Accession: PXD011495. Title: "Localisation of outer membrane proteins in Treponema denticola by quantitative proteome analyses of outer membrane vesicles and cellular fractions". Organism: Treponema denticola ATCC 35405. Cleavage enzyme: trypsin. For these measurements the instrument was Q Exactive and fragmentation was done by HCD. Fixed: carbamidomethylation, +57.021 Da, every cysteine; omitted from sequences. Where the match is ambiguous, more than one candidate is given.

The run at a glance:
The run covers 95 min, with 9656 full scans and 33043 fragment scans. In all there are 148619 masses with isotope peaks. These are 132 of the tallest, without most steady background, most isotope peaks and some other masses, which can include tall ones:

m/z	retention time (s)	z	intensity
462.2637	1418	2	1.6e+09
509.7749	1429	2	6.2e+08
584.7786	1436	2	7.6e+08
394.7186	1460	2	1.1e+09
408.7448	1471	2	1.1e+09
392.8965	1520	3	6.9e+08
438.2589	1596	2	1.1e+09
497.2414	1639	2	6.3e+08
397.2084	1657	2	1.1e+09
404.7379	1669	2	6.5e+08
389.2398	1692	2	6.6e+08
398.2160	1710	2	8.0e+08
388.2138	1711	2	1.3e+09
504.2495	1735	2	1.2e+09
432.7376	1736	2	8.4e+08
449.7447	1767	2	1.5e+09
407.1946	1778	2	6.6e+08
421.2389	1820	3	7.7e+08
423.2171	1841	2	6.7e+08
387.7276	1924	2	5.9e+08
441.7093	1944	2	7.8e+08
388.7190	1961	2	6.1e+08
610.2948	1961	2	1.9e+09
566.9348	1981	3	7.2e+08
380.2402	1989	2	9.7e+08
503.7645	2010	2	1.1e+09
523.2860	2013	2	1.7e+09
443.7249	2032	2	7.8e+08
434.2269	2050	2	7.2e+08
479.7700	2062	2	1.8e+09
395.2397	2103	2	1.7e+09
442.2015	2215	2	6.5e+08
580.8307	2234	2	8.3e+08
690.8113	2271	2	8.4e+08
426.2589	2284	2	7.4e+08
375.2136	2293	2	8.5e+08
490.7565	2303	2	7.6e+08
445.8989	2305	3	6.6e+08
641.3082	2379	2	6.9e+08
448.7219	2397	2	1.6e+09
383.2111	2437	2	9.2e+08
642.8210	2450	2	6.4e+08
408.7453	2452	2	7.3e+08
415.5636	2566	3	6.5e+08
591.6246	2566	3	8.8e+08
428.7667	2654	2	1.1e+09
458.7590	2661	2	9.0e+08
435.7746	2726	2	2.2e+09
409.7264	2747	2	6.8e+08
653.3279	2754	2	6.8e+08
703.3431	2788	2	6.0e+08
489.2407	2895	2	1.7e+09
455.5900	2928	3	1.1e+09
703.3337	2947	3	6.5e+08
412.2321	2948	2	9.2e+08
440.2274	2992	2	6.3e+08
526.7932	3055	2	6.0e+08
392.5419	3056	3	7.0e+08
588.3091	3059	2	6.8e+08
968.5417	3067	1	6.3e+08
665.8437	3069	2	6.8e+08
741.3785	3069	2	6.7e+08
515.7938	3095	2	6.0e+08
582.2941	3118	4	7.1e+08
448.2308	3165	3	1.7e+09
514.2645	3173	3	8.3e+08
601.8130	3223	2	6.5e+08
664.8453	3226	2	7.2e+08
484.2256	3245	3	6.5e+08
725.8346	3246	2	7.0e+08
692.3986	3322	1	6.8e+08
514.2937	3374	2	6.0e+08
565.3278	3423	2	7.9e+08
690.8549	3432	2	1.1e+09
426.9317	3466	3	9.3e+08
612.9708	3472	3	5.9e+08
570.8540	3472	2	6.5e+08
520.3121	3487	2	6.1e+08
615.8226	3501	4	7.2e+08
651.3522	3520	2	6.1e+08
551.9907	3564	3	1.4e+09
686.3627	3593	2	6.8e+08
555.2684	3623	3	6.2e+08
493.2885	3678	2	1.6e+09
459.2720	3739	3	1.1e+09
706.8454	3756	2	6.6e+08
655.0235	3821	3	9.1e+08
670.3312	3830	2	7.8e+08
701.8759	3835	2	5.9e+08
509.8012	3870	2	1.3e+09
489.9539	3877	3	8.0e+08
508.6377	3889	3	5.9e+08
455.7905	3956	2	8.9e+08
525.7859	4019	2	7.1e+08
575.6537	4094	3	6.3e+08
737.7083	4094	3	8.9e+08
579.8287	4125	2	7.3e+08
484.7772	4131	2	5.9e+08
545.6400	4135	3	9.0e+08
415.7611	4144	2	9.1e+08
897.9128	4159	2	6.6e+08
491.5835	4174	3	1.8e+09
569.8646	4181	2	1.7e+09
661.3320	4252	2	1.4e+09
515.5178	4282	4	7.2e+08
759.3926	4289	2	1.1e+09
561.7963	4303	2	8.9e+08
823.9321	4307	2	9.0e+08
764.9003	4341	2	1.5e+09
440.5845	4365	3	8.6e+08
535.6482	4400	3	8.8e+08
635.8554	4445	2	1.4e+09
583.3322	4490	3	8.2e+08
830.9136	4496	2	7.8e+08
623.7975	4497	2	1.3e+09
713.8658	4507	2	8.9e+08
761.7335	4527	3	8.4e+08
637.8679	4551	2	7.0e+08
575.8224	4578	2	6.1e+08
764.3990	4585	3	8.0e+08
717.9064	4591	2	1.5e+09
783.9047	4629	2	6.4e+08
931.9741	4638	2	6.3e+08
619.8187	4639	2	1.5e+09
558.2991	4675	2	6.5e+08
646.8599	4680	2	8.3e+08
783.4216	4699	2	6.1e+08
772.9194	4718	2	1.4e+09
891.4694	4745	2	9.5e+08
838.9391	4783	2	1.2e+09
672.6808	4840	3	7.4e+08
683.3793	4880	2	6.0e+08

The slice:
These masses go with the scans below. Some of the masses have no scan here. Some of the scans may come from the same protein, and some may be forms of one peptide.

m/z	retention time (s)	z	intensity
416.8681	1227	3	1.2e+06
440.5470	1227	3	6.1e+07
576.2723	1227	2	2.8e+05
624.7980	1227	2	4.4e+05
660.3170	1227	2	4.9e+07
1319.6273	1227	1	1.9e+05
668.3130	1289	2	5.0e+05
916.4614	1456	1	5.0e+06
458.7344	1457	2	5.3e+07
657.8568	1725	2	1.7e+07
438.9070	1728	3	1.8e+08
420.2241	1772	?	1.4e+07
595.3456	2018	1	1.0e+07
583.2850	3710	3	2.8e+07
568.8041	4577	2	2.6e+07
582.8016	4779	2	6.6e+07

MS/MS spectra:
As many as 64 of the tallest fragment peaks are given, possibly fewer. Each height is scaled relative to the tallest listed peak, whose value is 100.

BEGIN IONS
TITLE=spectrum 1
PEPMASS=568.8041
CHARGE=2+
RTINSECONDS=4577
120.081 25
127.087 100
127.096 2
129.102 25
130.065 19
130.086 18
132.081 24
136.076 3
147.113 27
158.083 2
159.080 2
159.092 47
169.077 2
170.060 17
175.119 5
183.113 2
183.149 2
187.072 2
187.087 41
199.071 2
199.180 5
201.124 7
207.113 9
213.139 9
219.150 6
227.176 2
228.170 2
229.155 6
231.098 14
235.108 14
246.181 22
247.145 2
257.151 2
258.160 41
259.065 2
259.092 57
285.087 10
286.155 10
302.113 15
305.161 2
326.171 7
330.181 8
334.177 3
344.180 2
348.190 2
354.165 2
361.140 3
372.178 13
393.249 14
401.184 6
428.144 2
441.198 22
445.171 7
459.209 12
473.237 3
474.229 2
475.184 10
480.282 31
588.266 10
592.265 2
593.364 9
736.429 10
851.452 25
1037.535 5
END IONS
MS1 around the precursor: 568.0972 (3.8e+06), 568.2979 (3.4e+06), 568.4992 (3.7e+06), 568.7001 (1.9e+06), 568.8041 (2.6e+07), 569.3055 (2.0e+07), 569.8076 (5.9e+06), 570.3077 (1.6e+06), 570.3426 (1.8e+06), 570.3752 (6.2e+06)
Ion assignments: 147.113 is y1 | 246.181 is y2 | 393.249 is y3 | 480.282 is y4 | 593.364 is y5 | 736.429 is y6 | 851.452 is y7 | 1037.535 is y8 | 286.155 is b2 | 401.184 is b3 | 129.102 is y1-18 | 130.086 is y1-17 | 228.170 is y2-18 | 229.155 is y2-17 | 258.160 is a2 | 326.171 is internal-E(me)IS-18 | 330.181 is internal-ISF-18 | 334.177 is internal-SFV | 344.180 is internal-E(me)IS | 348.190 is internal-ISF | 354.165 is internal-DE(me)I-18 | 372.178 is internal-DE(me)I | 445.171 is internal-WDE(me) | 459.209 is internal-DE(me)IS | 120.081 is imm(F) | 159.092 is imm(W)
Ranking:
1) VWDE(me)ISFVK	0.90
Source protein: Cytoplasmic filament protein A (cfpA, Q73PF7)

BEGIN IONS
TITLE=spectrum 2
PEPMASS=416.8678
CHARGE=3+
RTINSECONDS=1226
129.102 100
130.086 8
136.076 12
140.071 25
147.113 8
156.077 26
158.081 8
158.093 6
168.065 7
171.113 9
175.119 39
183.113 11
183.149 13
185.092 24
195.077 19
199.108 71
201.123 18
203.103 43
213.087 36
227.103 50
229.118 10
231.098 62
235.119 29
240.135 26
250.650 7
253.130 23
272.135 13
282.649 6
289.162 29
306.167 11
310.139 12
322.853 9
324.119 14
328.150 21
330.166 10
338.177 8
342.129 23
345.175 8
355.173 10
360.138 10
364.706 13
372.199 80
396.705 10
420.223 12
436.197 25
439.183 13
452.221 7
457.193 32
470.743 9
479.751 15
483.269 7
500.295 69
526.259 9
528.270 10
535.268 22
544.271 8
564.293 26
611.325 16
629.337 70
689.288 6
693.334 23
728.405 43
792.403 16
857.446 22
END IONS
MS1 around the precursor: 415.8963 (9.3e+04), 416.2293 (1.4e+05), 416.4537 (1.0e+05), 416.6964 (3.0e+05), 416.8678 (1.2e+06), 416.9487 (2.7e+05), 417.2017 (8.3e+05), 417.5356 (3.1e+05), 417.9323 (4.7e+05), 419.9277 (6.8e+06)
Ion assignments: 175.119 is y1 | 289.162 is y2 | 436.197 is y3 | 564.293 is y4 | 282.649 is y4^2+ | 693.334 is y5 | 792.403 is y6 | 396.705 is y6^2+ | 227.103 is b2 | 328.150 is b3 | 457.193 is b4 | 158.093 is y1-17 | 272.135 is y2-17 | 372.199 is y3-64 | 500.295 is y4-64 | 250.650 is y4-64^2+ | 629.337 is y5-64 | 728.405 is y6-64 | 364.706 is y6-64^2+ | 857.446 is y7-64 | 452.221 is y7-18^2+ | 310.139 is b3-18 | 439.183 is b4-18 | 199.108 is a2 | 330.166 is internal-TEV | 342.129 is internal-ETE-18 | 360.138 is internal-ETE
Ranking:
1) PETEVEKM(ox)NR	0.99
Source protein: Cytoplasmic filament protein A (cfpA, Q73PF7)

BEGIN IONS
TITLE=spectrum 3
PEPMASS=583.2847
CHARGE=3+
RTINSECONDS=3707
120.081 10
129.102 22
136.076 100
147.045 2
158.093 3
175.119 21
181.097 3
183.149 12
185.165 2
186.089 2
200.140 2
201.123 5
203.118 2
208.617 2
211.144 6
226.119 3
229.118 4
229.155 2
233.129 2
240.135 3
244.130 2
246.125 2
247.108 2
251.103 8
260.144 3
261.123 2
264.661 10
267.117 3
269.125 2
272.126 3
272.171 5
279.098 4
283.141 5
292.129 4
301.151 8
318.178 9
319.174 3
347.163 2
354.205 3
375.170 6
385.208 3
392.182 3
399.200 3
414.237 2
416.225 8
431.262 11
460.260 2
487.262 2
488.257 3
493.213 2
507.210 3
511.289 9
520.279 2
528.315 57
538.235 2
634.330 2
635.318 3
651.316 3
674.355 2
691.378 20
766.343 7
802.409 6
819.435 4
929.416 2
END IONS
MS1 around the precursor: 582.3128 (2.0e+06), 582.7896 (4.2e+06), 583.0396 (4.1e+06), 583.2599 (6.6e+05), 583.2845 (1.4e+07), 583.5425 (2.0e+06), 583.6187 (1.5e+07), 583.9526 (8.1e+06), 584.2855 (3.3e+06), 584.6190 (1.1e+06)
Ion assignments: 175.119 is y1 | 318.178 is y2 | 431.262 is y3 | 528.315 is y4 | 264.661 is y4^2+ | 691.378 is y5 | 819.435 is y6 | 260.144 is b2 | 375.170 is b3 | 488.257 is b4 | 651.316 is b5 | 766.343 is b6 | 929.416 is b7 | 158.093 is y1-17 | 301.151 is y2-17 | 414.237 is y3-17 | 511.289 is y4-17 | 674.355 is y5-17 | 802.409 is y6-17 | 460.260 is a4 | 183.149 is internal-PI-28 | 201.123 is internal-DL-28 | 211.144 is internal-PI | 229.118 is internal-DL | 233.129 is internal-YP-28 | 244.130 is internal-KD | 251.103 is internal-YD-28 | 261.123 is internal-YP | 279.098 is internal-YD | 292.129 is internal-YQ | 354.205 is internal-PIE(me) | 392.182 is internal-DLY | 507.210 is internal-DLYD | 520.279 is internal-KDLY | 136.076 is imm(Y)
Ranking:
1) MKDLYDYQYPIE(me)R	0.90
Source protein: Cytoplasmic filament protein A (cfpA, Q73PF7)

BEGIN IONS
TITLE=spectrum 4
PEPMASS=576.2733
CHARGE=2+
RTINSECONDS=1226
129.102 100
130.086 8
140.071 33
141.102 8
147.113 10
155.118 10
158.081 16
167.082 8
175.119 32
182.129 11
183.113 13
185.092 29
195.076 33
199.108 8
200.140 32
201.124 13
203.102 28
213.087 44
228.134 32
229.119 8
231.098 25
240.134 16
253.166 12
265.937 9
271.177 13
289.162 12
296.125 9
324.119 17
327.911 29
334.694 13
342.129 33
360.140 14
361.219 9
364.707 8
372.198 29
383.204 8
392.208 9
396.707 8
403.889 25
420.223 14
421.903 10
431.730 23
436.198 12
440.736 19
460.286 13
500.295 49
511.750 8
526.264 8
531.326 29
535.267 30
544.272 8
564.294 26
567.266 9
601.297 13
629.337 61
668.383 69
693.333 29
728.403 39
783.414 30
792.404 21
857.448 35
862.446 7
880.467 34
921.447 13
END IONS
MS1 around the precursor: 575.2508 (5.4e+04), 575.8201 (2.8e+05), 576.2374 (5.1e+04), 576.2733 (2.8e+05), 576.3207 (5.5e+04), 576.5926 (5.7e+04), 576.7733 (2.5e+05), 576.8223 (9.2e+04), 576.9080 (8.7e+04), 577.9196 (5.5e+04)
Relative to scan 2, the neutral mass is about 97.05 Da lighter. The two peak together, so the shorter may have broken off the longer in the ion source. Recurring here: scan 2's y1, y2, y3, y4, y5, y6 and y6^2+. Shifted by that mass: scan 2's b3 to 231.098 (b2 here), b4 to 360.140 (b3 here).
Ion assignments: 175.119 is y1 | 289.162 is y2 | 436.198 is y3 | 564.294 is y4 | 693.333 is y5 | 792.404 is y6 | 396.707 is y6^2+ | 921.447 is y7 | 511.750 is y8^2+ | 231.098 is b2 | 360.140 is b3 | 372.198 is y3-64 | 500.295 is y4-64 | 629.337 is y5-64 | 728.403 is y6-64 | 364.707 is y6-64^2+ | 857.448 is y7-64 | 213.087 is b2-18 | 342.129 is b3-18 | 203.102 is a2 | 544.272 is precursor-64^2+ | 567.266 is precursor-18^2+
Ranking:
1) ETEVEKM(ox)NR	0.99
Source protein: Cytoplasmic filament protein A (cfpA, Q73PF7)

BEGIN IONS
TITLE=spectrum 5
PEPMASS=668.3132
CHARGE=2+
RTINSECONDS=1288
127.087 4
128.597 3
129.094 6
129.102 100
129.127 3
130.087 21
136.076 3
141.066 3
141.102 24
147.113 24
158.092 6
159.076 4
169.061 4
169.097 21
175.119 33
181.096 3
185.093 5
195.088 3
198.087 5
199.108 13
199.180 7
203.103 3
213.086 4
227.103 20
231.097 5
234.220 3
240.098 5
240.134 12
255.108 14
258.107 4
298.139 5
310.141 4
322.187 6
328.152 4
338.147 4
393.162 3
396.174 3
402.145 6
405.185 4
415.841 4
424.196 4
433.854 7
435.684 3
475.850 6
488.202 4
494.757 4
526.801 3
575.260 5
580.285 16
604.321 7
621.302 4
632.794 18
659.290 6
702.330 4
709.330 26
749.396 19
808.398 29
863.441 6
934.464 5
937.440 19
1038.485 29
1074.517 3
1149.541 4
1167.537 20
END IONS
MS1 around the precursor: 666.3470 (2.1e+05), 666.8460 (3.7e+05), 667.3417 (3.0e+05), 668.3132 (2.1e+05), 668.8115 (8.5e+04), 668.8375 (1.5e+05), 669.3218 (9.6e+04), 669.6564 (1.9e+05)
Ion assignments: 175.119 is y1 | 580.285 is y4 | 709.330 is y5 | 808.398 is y6 | 937.440 is y7 | 1038.485 is y8 | 1167.537 is y9 | 632.794 is y10^2+ | 169.097 is b2 | 298.139 is b3 | 158.092 is y1-17 | 575.260 is y9-18^2+ | 141.102 is a2 | 310.141 is internal-PET-18 | 328.152 is internal-PET
Ranking:
1) APETEVEKM(diox)NR	0.80
Source protein: Cytoplasmic filament protein A (cfpA, Q73PF7), if the peptide is right

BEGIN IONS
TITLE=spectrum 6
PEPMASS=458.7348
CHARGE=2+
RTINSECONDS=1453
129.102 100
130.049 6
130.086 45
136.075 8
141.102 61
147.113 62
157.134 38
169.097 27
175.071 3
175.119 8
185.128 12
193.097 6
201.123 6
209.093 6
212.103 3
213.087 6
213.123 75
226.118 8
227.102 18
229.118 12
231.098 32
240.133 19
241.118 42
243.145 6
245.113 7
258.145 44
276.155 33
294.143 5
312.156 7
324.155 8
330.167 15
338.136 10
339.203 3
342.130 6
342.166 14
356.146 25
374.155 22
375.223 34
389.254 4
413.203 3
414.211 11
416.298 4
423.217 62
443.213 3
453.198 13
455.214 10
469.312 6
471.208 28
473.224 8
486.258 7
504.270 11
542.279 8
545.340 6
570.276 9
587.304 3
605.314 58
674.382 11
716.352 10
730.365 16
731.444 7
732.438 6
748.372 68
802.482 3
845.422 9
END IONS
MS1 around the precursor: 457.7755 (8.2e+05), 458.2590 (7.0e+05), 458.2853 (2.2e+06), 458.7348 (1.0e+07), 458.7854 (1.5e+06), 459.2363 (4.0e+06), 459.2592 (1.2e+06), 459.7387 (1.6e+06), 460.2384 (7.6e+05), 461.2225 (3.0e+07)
Ion assignments: 147.113 is y1 | 276.155 is y2 | 375.223 is y3 | 504.270 is y4 | 605.314 is y5 | 748.372 is y6 | 845.422 is y7 | 423.217 is y7^2+ | 169.097 is b2 | 312.156 is b3 | 413.203 is b4 | 129.102 is y1-18 | 130.086 is y1-17 | 258.145 is y2-18 | 486.258 is y4-18 | 587.304 is y5-18 | 730.365 is y6-18 | 414.211 is y7-18^2+ | 294.143 is b3-18 | 141.102 is a2 | 201.123 is internal-EV-28 | 213.087 is internal-TE-18 | 213.123 is internal-PE(me)-28 | 227.102 is internal-E(me)T-18 | 229.118 is internal-EV | 231.098 is internal-TE | 241.118 is internal-PE(me) | 245.113 is internal-E(me)T | 324.155 is internal-PE(me)T-18 | 330.167 is internal-TEV | 342.166 is internal-PE(me)T | 356.146 is internal-E(me)TE-18 | 374.155 is internal-E(me)TE | 471.208 is internal-PE(me)TE | 473.224 is internal-E(me)TEV | 570.276 is internal-PE(me)TEV
Ranking:
1) APE(me)TEVEK	0.90
Source protein: Cytoplasmic filament protein A (cfpA, Q73PF7)

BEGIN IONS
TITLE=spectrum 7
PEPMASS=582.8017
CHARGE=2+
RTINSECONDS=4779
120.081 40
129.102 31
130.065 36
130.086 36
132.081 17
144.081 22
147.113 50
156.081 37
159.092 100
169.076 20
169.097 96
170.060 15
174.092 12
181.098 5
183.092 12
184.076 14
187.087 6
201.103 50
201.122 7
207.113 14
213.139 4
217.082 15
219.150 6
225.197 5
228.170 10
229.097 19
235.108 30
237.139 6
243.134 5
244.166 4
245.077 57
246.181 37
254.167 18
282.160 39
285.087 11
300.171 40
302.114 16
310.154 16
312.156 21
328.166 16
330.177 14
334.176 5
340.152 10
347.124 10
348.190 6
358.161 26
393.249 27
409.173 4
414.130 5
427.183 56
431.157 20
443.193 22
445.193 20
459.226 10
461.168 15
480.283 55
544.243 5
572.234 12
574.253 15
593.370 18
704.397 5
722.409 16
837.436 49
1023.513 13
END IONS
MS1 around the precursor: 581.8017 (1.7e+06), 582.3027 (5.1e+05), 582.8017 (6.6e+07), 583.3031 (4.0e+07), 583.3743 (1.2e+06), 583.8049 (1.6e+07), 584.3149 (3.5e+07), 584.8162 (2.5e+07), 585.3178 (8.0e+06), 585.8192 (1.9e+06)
Against scan 1, this peptide measures about 28.00 Da heavier. The peaks in common include that scan's y1, y2, y3, y4 and y5.
Ion assignments: 147.113 is y1 | 246.181 is y2 | 393.249 is y3 | 480.283 is y4 | 593.370 is y5 | 722.409 is y6 | 837.436 is y7 | 1023.513 is y8 | 328.166 is b2 | 443.193 is b3 | 572.234 is b4 | 129.102 is y1-18 | 130.086 is y1-17 | 228.170 is y2-18 | 704.397 is y6-18 | 310.154 is b2-18 | 300.171 is a2 | 544.243 is a4 | 334.176 is internal-SFV | 340.152 is internal-DEI-18 | 348.190 is internal-ISF | 358.161 is internal-DEI | 431.157 is internal-WDE | 445.193 is internal-DEIS | 120.081 is imm(F) | 159.092 is imm(W)
Ranking:
1) (ac)-VWDEISFVK	0.90
Source protein: Cytoplasmic filament protein A (cfpA, Q73PF7)

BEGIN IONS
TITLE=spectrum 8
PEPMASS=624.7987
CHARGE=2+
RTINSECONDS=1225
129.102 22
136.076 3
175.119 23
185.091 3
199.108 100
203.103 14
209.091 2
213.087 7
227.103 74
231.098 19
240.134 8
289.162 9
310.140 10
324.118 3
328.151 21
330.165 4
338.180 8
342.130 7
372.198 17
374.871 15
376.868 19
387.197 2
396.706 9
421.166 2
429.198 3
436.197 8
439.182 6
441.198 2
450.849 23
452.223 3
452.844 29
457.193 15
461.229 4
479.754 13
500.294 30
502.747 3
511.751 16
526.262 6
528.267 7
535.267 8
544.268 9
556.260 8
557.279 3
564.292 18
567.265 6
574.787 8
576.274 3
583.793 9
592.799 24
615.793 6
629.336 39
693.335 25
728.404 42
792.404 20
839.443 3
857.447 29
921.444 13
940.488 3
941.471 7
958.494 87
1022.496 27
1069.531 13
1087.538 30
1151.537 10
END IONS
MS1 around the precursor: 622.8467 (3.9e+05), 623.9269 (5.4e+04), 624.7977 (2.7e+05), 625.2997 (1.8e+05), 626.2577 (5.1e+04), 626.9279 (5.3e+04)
The same neutral mass as scan 2, in a different charge state and at about the same time. Shared peaks include scan 2's b4, y1, y2, y3, y4, y5, y6 and y6^2+.
Ion assignments: 175.119 is y1 | 289.162 is y2 | 436.197 is y3 | 564.292 is y4 | 693.335 is y5 | 792.404 is y6 | 396.706 is y6^2+ | 921.444 is y7 | 461.229 is y7^2+ | 1022.496 is y8 | 511.751 is y8^2+ | 1151.537 is y9 | 576.274 is y9^2+ | 227.103 is b2 | 328.151 is b3 | 457.193 is b4 | 556.260 is b5 | 372.198 is y3-64 | 500.294 is y4-64 | 629.336 is y5-64 | 728.404 is y6-64 | 857.447 is y7-64 | 452.223 is y7-18^2+ | 958.494 is y8-64 | 479.754 is y8-64^2+ | 502.747 is y8-18^2+ | 1087.538 is y9-64 | 567.265 is y9-18^2+ | 209.091 is b2-18 | 310.140 is b3-18 | 439.182 is b4-18 | 199.108 is a2 | 429.198 is a4 | 528.267 is a5 | 592.799 is precursor-64^2+ | 615.793 is precursor-18^2+ | 203.103 is internal-ET-28 | 213.087 is internal-ET-18 | 231.098 is internal-ET | 330.165 is internal-TEV
Ranking:
1) PETEVEKM(ox)NR	0.99
Source protein: Cytoplasmic filament protein A (cfpA, Q73PF7)

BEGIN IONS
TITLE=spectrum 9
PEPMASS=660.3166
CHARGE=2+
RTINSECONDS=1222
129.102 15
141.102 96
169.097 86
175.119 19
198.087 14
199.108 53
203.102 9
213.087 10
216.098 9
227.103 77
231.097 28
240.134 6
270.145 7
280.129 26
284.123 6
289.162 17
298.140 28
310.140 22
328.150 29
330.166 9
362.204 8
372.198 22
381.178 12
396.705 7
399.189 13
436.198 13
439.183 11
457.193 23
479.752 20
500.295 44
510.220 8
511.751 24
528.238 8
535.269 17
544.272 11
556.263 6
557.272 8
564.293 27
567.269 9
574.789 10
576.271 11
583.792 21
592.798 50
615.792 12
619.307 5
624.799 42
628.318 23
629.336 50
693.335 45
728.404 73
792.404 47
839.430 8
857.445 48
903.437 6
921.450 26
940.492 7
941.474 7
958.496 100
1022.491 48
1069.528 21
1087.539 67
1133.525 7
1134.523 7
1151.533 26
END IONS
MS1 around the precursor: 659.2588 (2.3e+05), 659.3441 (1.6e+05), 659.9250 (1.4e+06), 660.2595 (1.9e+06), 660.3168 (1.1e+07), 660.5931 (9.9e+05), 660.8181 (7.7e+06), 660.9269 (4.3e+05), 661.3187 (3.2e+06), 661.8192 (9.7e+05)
Against scan 8, the neutral mass is about 71.04 Da heavier. The two peak together, so the shorter may have broken off the longer in the ion source. Recurring here: that scan's y5, y6, y6^2+, y7, y8, y8^2+, y9 and y9^2+. Shifted by that mass: scan 8's b2 to 298.140 (b3 here), b3 to 399.189 (b4 here).
Ion assignments: 175.119 is y1 | 289.162 is y2 | 436.198 is y3 | 564.293 is y4 | 693.335 is y5 | 792.404 is y6 | 396.705 is y6^2+ | 921.450 is y7 | 1022.491 is y8 | 511.751 is y8^2+ | 1151.533 is y9 | 576.271 is y9^2+ | 624.799 is y10^2+ | 169.097 is b2 | 298.140 is b3 | 399.189 is b4 | 372.198 is y3-64 | 500.295 is y4-64 | 629.336 is y5-64 | 728.404 is y6-64 | 857.445 is y7-64 | 903.437 is y7-18 | 958.496 is y8-64 | 479.752 is y8-64^2+ | 1087.539 is y9-64 | 1133.525 is y9-18 | 544.272 is y9-64^2+ | 567.269 is y9-18^2+ | 592.798 is y10-64^2+ | 615.792 is y10-18^2+ | 280.129 is b3-18 | 381.178 is b4-18 | 510.220 is b5-18 | 141.102 is a2 | 270.145 is a3 | 628.318 is precursor-64^2+ | 199.108 is internal-PE-28 | 203.102 is internal-ET-28 | 213.087 is internal-ET-18 | 227.103 is internal-PE | 231.097 is internal-ET | 310.140 is internal-PET-18 | 328.150 is internal-PET | 330.166 is internal-TEV | 457.193 is internal-PETE | 556.263 is internal-PETEV | 1134.523 is y9-18 isotope
Ranking:
1) APETEVEKM(ox)NR	0.99
Source protein: Cytoplasmic filament protein A (cfpA, Q73PF7)

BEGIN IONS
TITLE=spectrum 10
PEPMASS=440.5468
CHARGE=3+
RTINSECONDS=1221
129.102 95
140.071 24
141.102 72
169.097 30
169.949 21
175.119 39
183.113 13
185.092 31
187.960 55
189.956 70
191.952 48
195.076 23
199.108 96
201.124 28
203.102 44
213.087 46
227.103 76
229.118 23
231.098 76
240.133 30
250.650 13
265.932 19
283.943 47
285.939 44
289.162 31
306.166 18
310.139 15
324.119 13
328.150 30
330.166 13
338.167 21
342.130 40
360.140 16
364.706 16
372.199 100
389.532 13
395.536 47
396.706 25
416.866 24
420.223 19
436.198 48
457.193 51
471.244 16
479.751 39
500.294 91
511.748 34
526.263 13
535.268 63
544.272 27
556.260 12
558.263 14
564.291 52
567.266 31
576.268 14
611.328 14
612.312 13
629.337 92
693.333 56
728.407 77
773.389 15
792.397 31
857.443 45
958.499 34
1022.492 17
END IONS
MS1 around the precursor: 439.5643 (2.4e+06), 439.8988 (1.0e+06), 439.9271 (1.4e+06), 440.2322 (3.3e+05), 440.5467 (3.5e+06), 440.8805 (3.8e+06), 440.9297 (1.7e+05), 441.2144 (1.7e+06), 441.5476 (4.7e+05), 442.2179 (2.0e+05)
The same neutral mass as scan 9, in a different charge state and at about the same time. Shared peaks include scan 9's y3, y4, y5, y6, y6^2+, y8, y8^2+ and y9^2+.
Ion assignments: 175.119 is y1 | 289.162 is y2 | 436.198 is y3 | 564.291 is y4 | 693.333 is y5 | 792.397 is y6 | 396.706 is y6^2+ | 1022.492 is y8 | 511.748 is y8^2+ | 576.268 is y9^2+ | 416.866 is y10^3+ | 169.097 is b2 | 372.199 is y3-64 | 500.294 is y4-64 | 629.337 is y5-64 | 338.167 is y5-18^2+ | 728.407 is y6-64 | 364.706 is y6-64^2+ | 857.443 is y7-64 | 958.499 is y8-64 | 479.751 is y8-64^2+ | 544.272 is y9-64^2+ | 567.266 is y9-18^2+ | 141.102 is a2 | 310.139 is internal-PET-18 | 328.150 is internal-PET | 330.166 is internal-TEV | 342.130 is internal-ETE-18 | 360.140 is internal-ETE | 457.193 is internal-PETE | 556.260 is internal-PETEV
Ranking:
1) APETEVEKM(ox)NR	0.99
Source protein: Cytoplasmic filament protein A (cfpA, Q73PF7)

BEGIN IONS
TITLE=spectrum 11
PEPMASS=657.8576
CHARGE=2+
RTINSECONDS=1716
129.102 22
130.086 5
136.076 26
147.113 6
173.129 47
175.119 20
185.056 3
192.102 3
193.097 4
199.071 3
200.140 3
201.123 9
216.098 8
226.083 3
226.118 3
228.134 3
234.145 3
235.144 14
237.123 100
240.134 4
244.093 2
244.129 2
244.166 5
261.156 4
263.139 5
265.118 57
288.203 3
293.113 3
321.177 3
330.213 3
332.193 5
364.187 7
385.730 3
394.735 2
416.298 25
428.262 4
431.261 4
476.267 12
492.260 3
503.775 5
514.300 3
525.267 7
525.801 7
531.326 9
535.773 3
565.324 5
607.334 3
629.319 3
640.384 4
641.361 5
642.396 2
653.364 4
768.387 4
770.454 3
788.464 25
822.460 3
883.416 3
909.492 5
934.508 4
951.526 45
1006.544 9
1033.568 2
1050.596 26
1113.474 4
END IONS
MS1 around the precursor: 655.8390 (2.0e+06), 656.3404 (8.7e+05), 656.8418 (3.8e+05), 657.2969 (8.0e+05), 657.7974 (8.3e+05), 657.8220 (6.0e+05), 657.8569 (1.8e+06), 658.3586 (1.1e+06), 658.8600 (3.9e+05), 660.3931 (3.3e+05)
Ion assignments: 175.119 is y1 | 288.203 is y2 | 416.298 is y3 | 531.326 is y4 | 330.213 is y5^2+ | 788.464 is y6 | 394.735 is y6^2+ | 951.526 is y7 | 476.267 is y7^2+ | 1050.596 is y8 | 525.801 is y8^2+ | 607.334 is y9^2+ | 265.118 is b2 | 364.187 is b3 | 514.300 is y4-17 | 642.396 is y5-17 | 770.454 is y6-18 | 385.730 is y6-18^2+ | 934.508 is y7-17 | 1033.568 is y8-17 | 237.123 is a2 | 235.144 is internal-YV-28 | 244.129 is internal-KD | 263.139 is internal-YV | 293.113 is internal-YE | 136.076 is imm(Y)
Ranking:
1) TYVYEKDKLR	0.99
Source protein: Cytoplasmic filament protein A (cfpA, Q73PF7)

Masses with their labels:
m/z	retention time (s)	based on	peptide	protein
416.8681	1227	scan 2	PETEVEKM(ox)NR	cfpA
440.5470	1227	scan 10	APETEVEKM(ox)NR	cfpA
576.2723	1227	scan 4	ETEVEKM(ox)NR	cfpA
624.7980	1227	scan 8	PETEVEKM(ox)NR	cfpA
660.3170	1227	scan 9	APETEVEKM(ox)NR	cfpA
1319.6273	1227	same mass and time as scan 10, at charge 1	APETEVEKM(ox)NR	cfpA
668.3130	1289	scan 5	APETEVEKM(diox)NR (uncertain)	cfpA, if the peptide is right
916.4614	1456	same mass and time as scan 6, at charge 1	APE(me)TEVEK	cfpA
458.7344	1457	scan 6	APE(me)TEVEK	cfpA
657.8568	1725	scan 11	TYVYEKDKLR	cfpA
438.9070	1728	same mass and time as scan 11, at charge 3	TYVYEKDKLR	cfpA
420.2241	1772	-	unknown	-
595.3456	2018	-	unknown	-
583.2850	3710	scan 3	MKDLYDYQYPIE(me)R	cfpA
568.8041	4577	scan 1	VWDE(me)ISFVK	cfpA
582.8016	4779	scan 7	(ac)-VWDEISFVK	cfpA

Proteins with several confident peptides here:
- Scans 1, 2, 3, 4, 6, 7, 8, 9, 10 and 11: 7 peptides of Cytoplasmic filament protein A (cfpA, Q73PF7). These scans cover residues 469-498 and 508-520 of its 682 residues. Scan 5 may belong here too.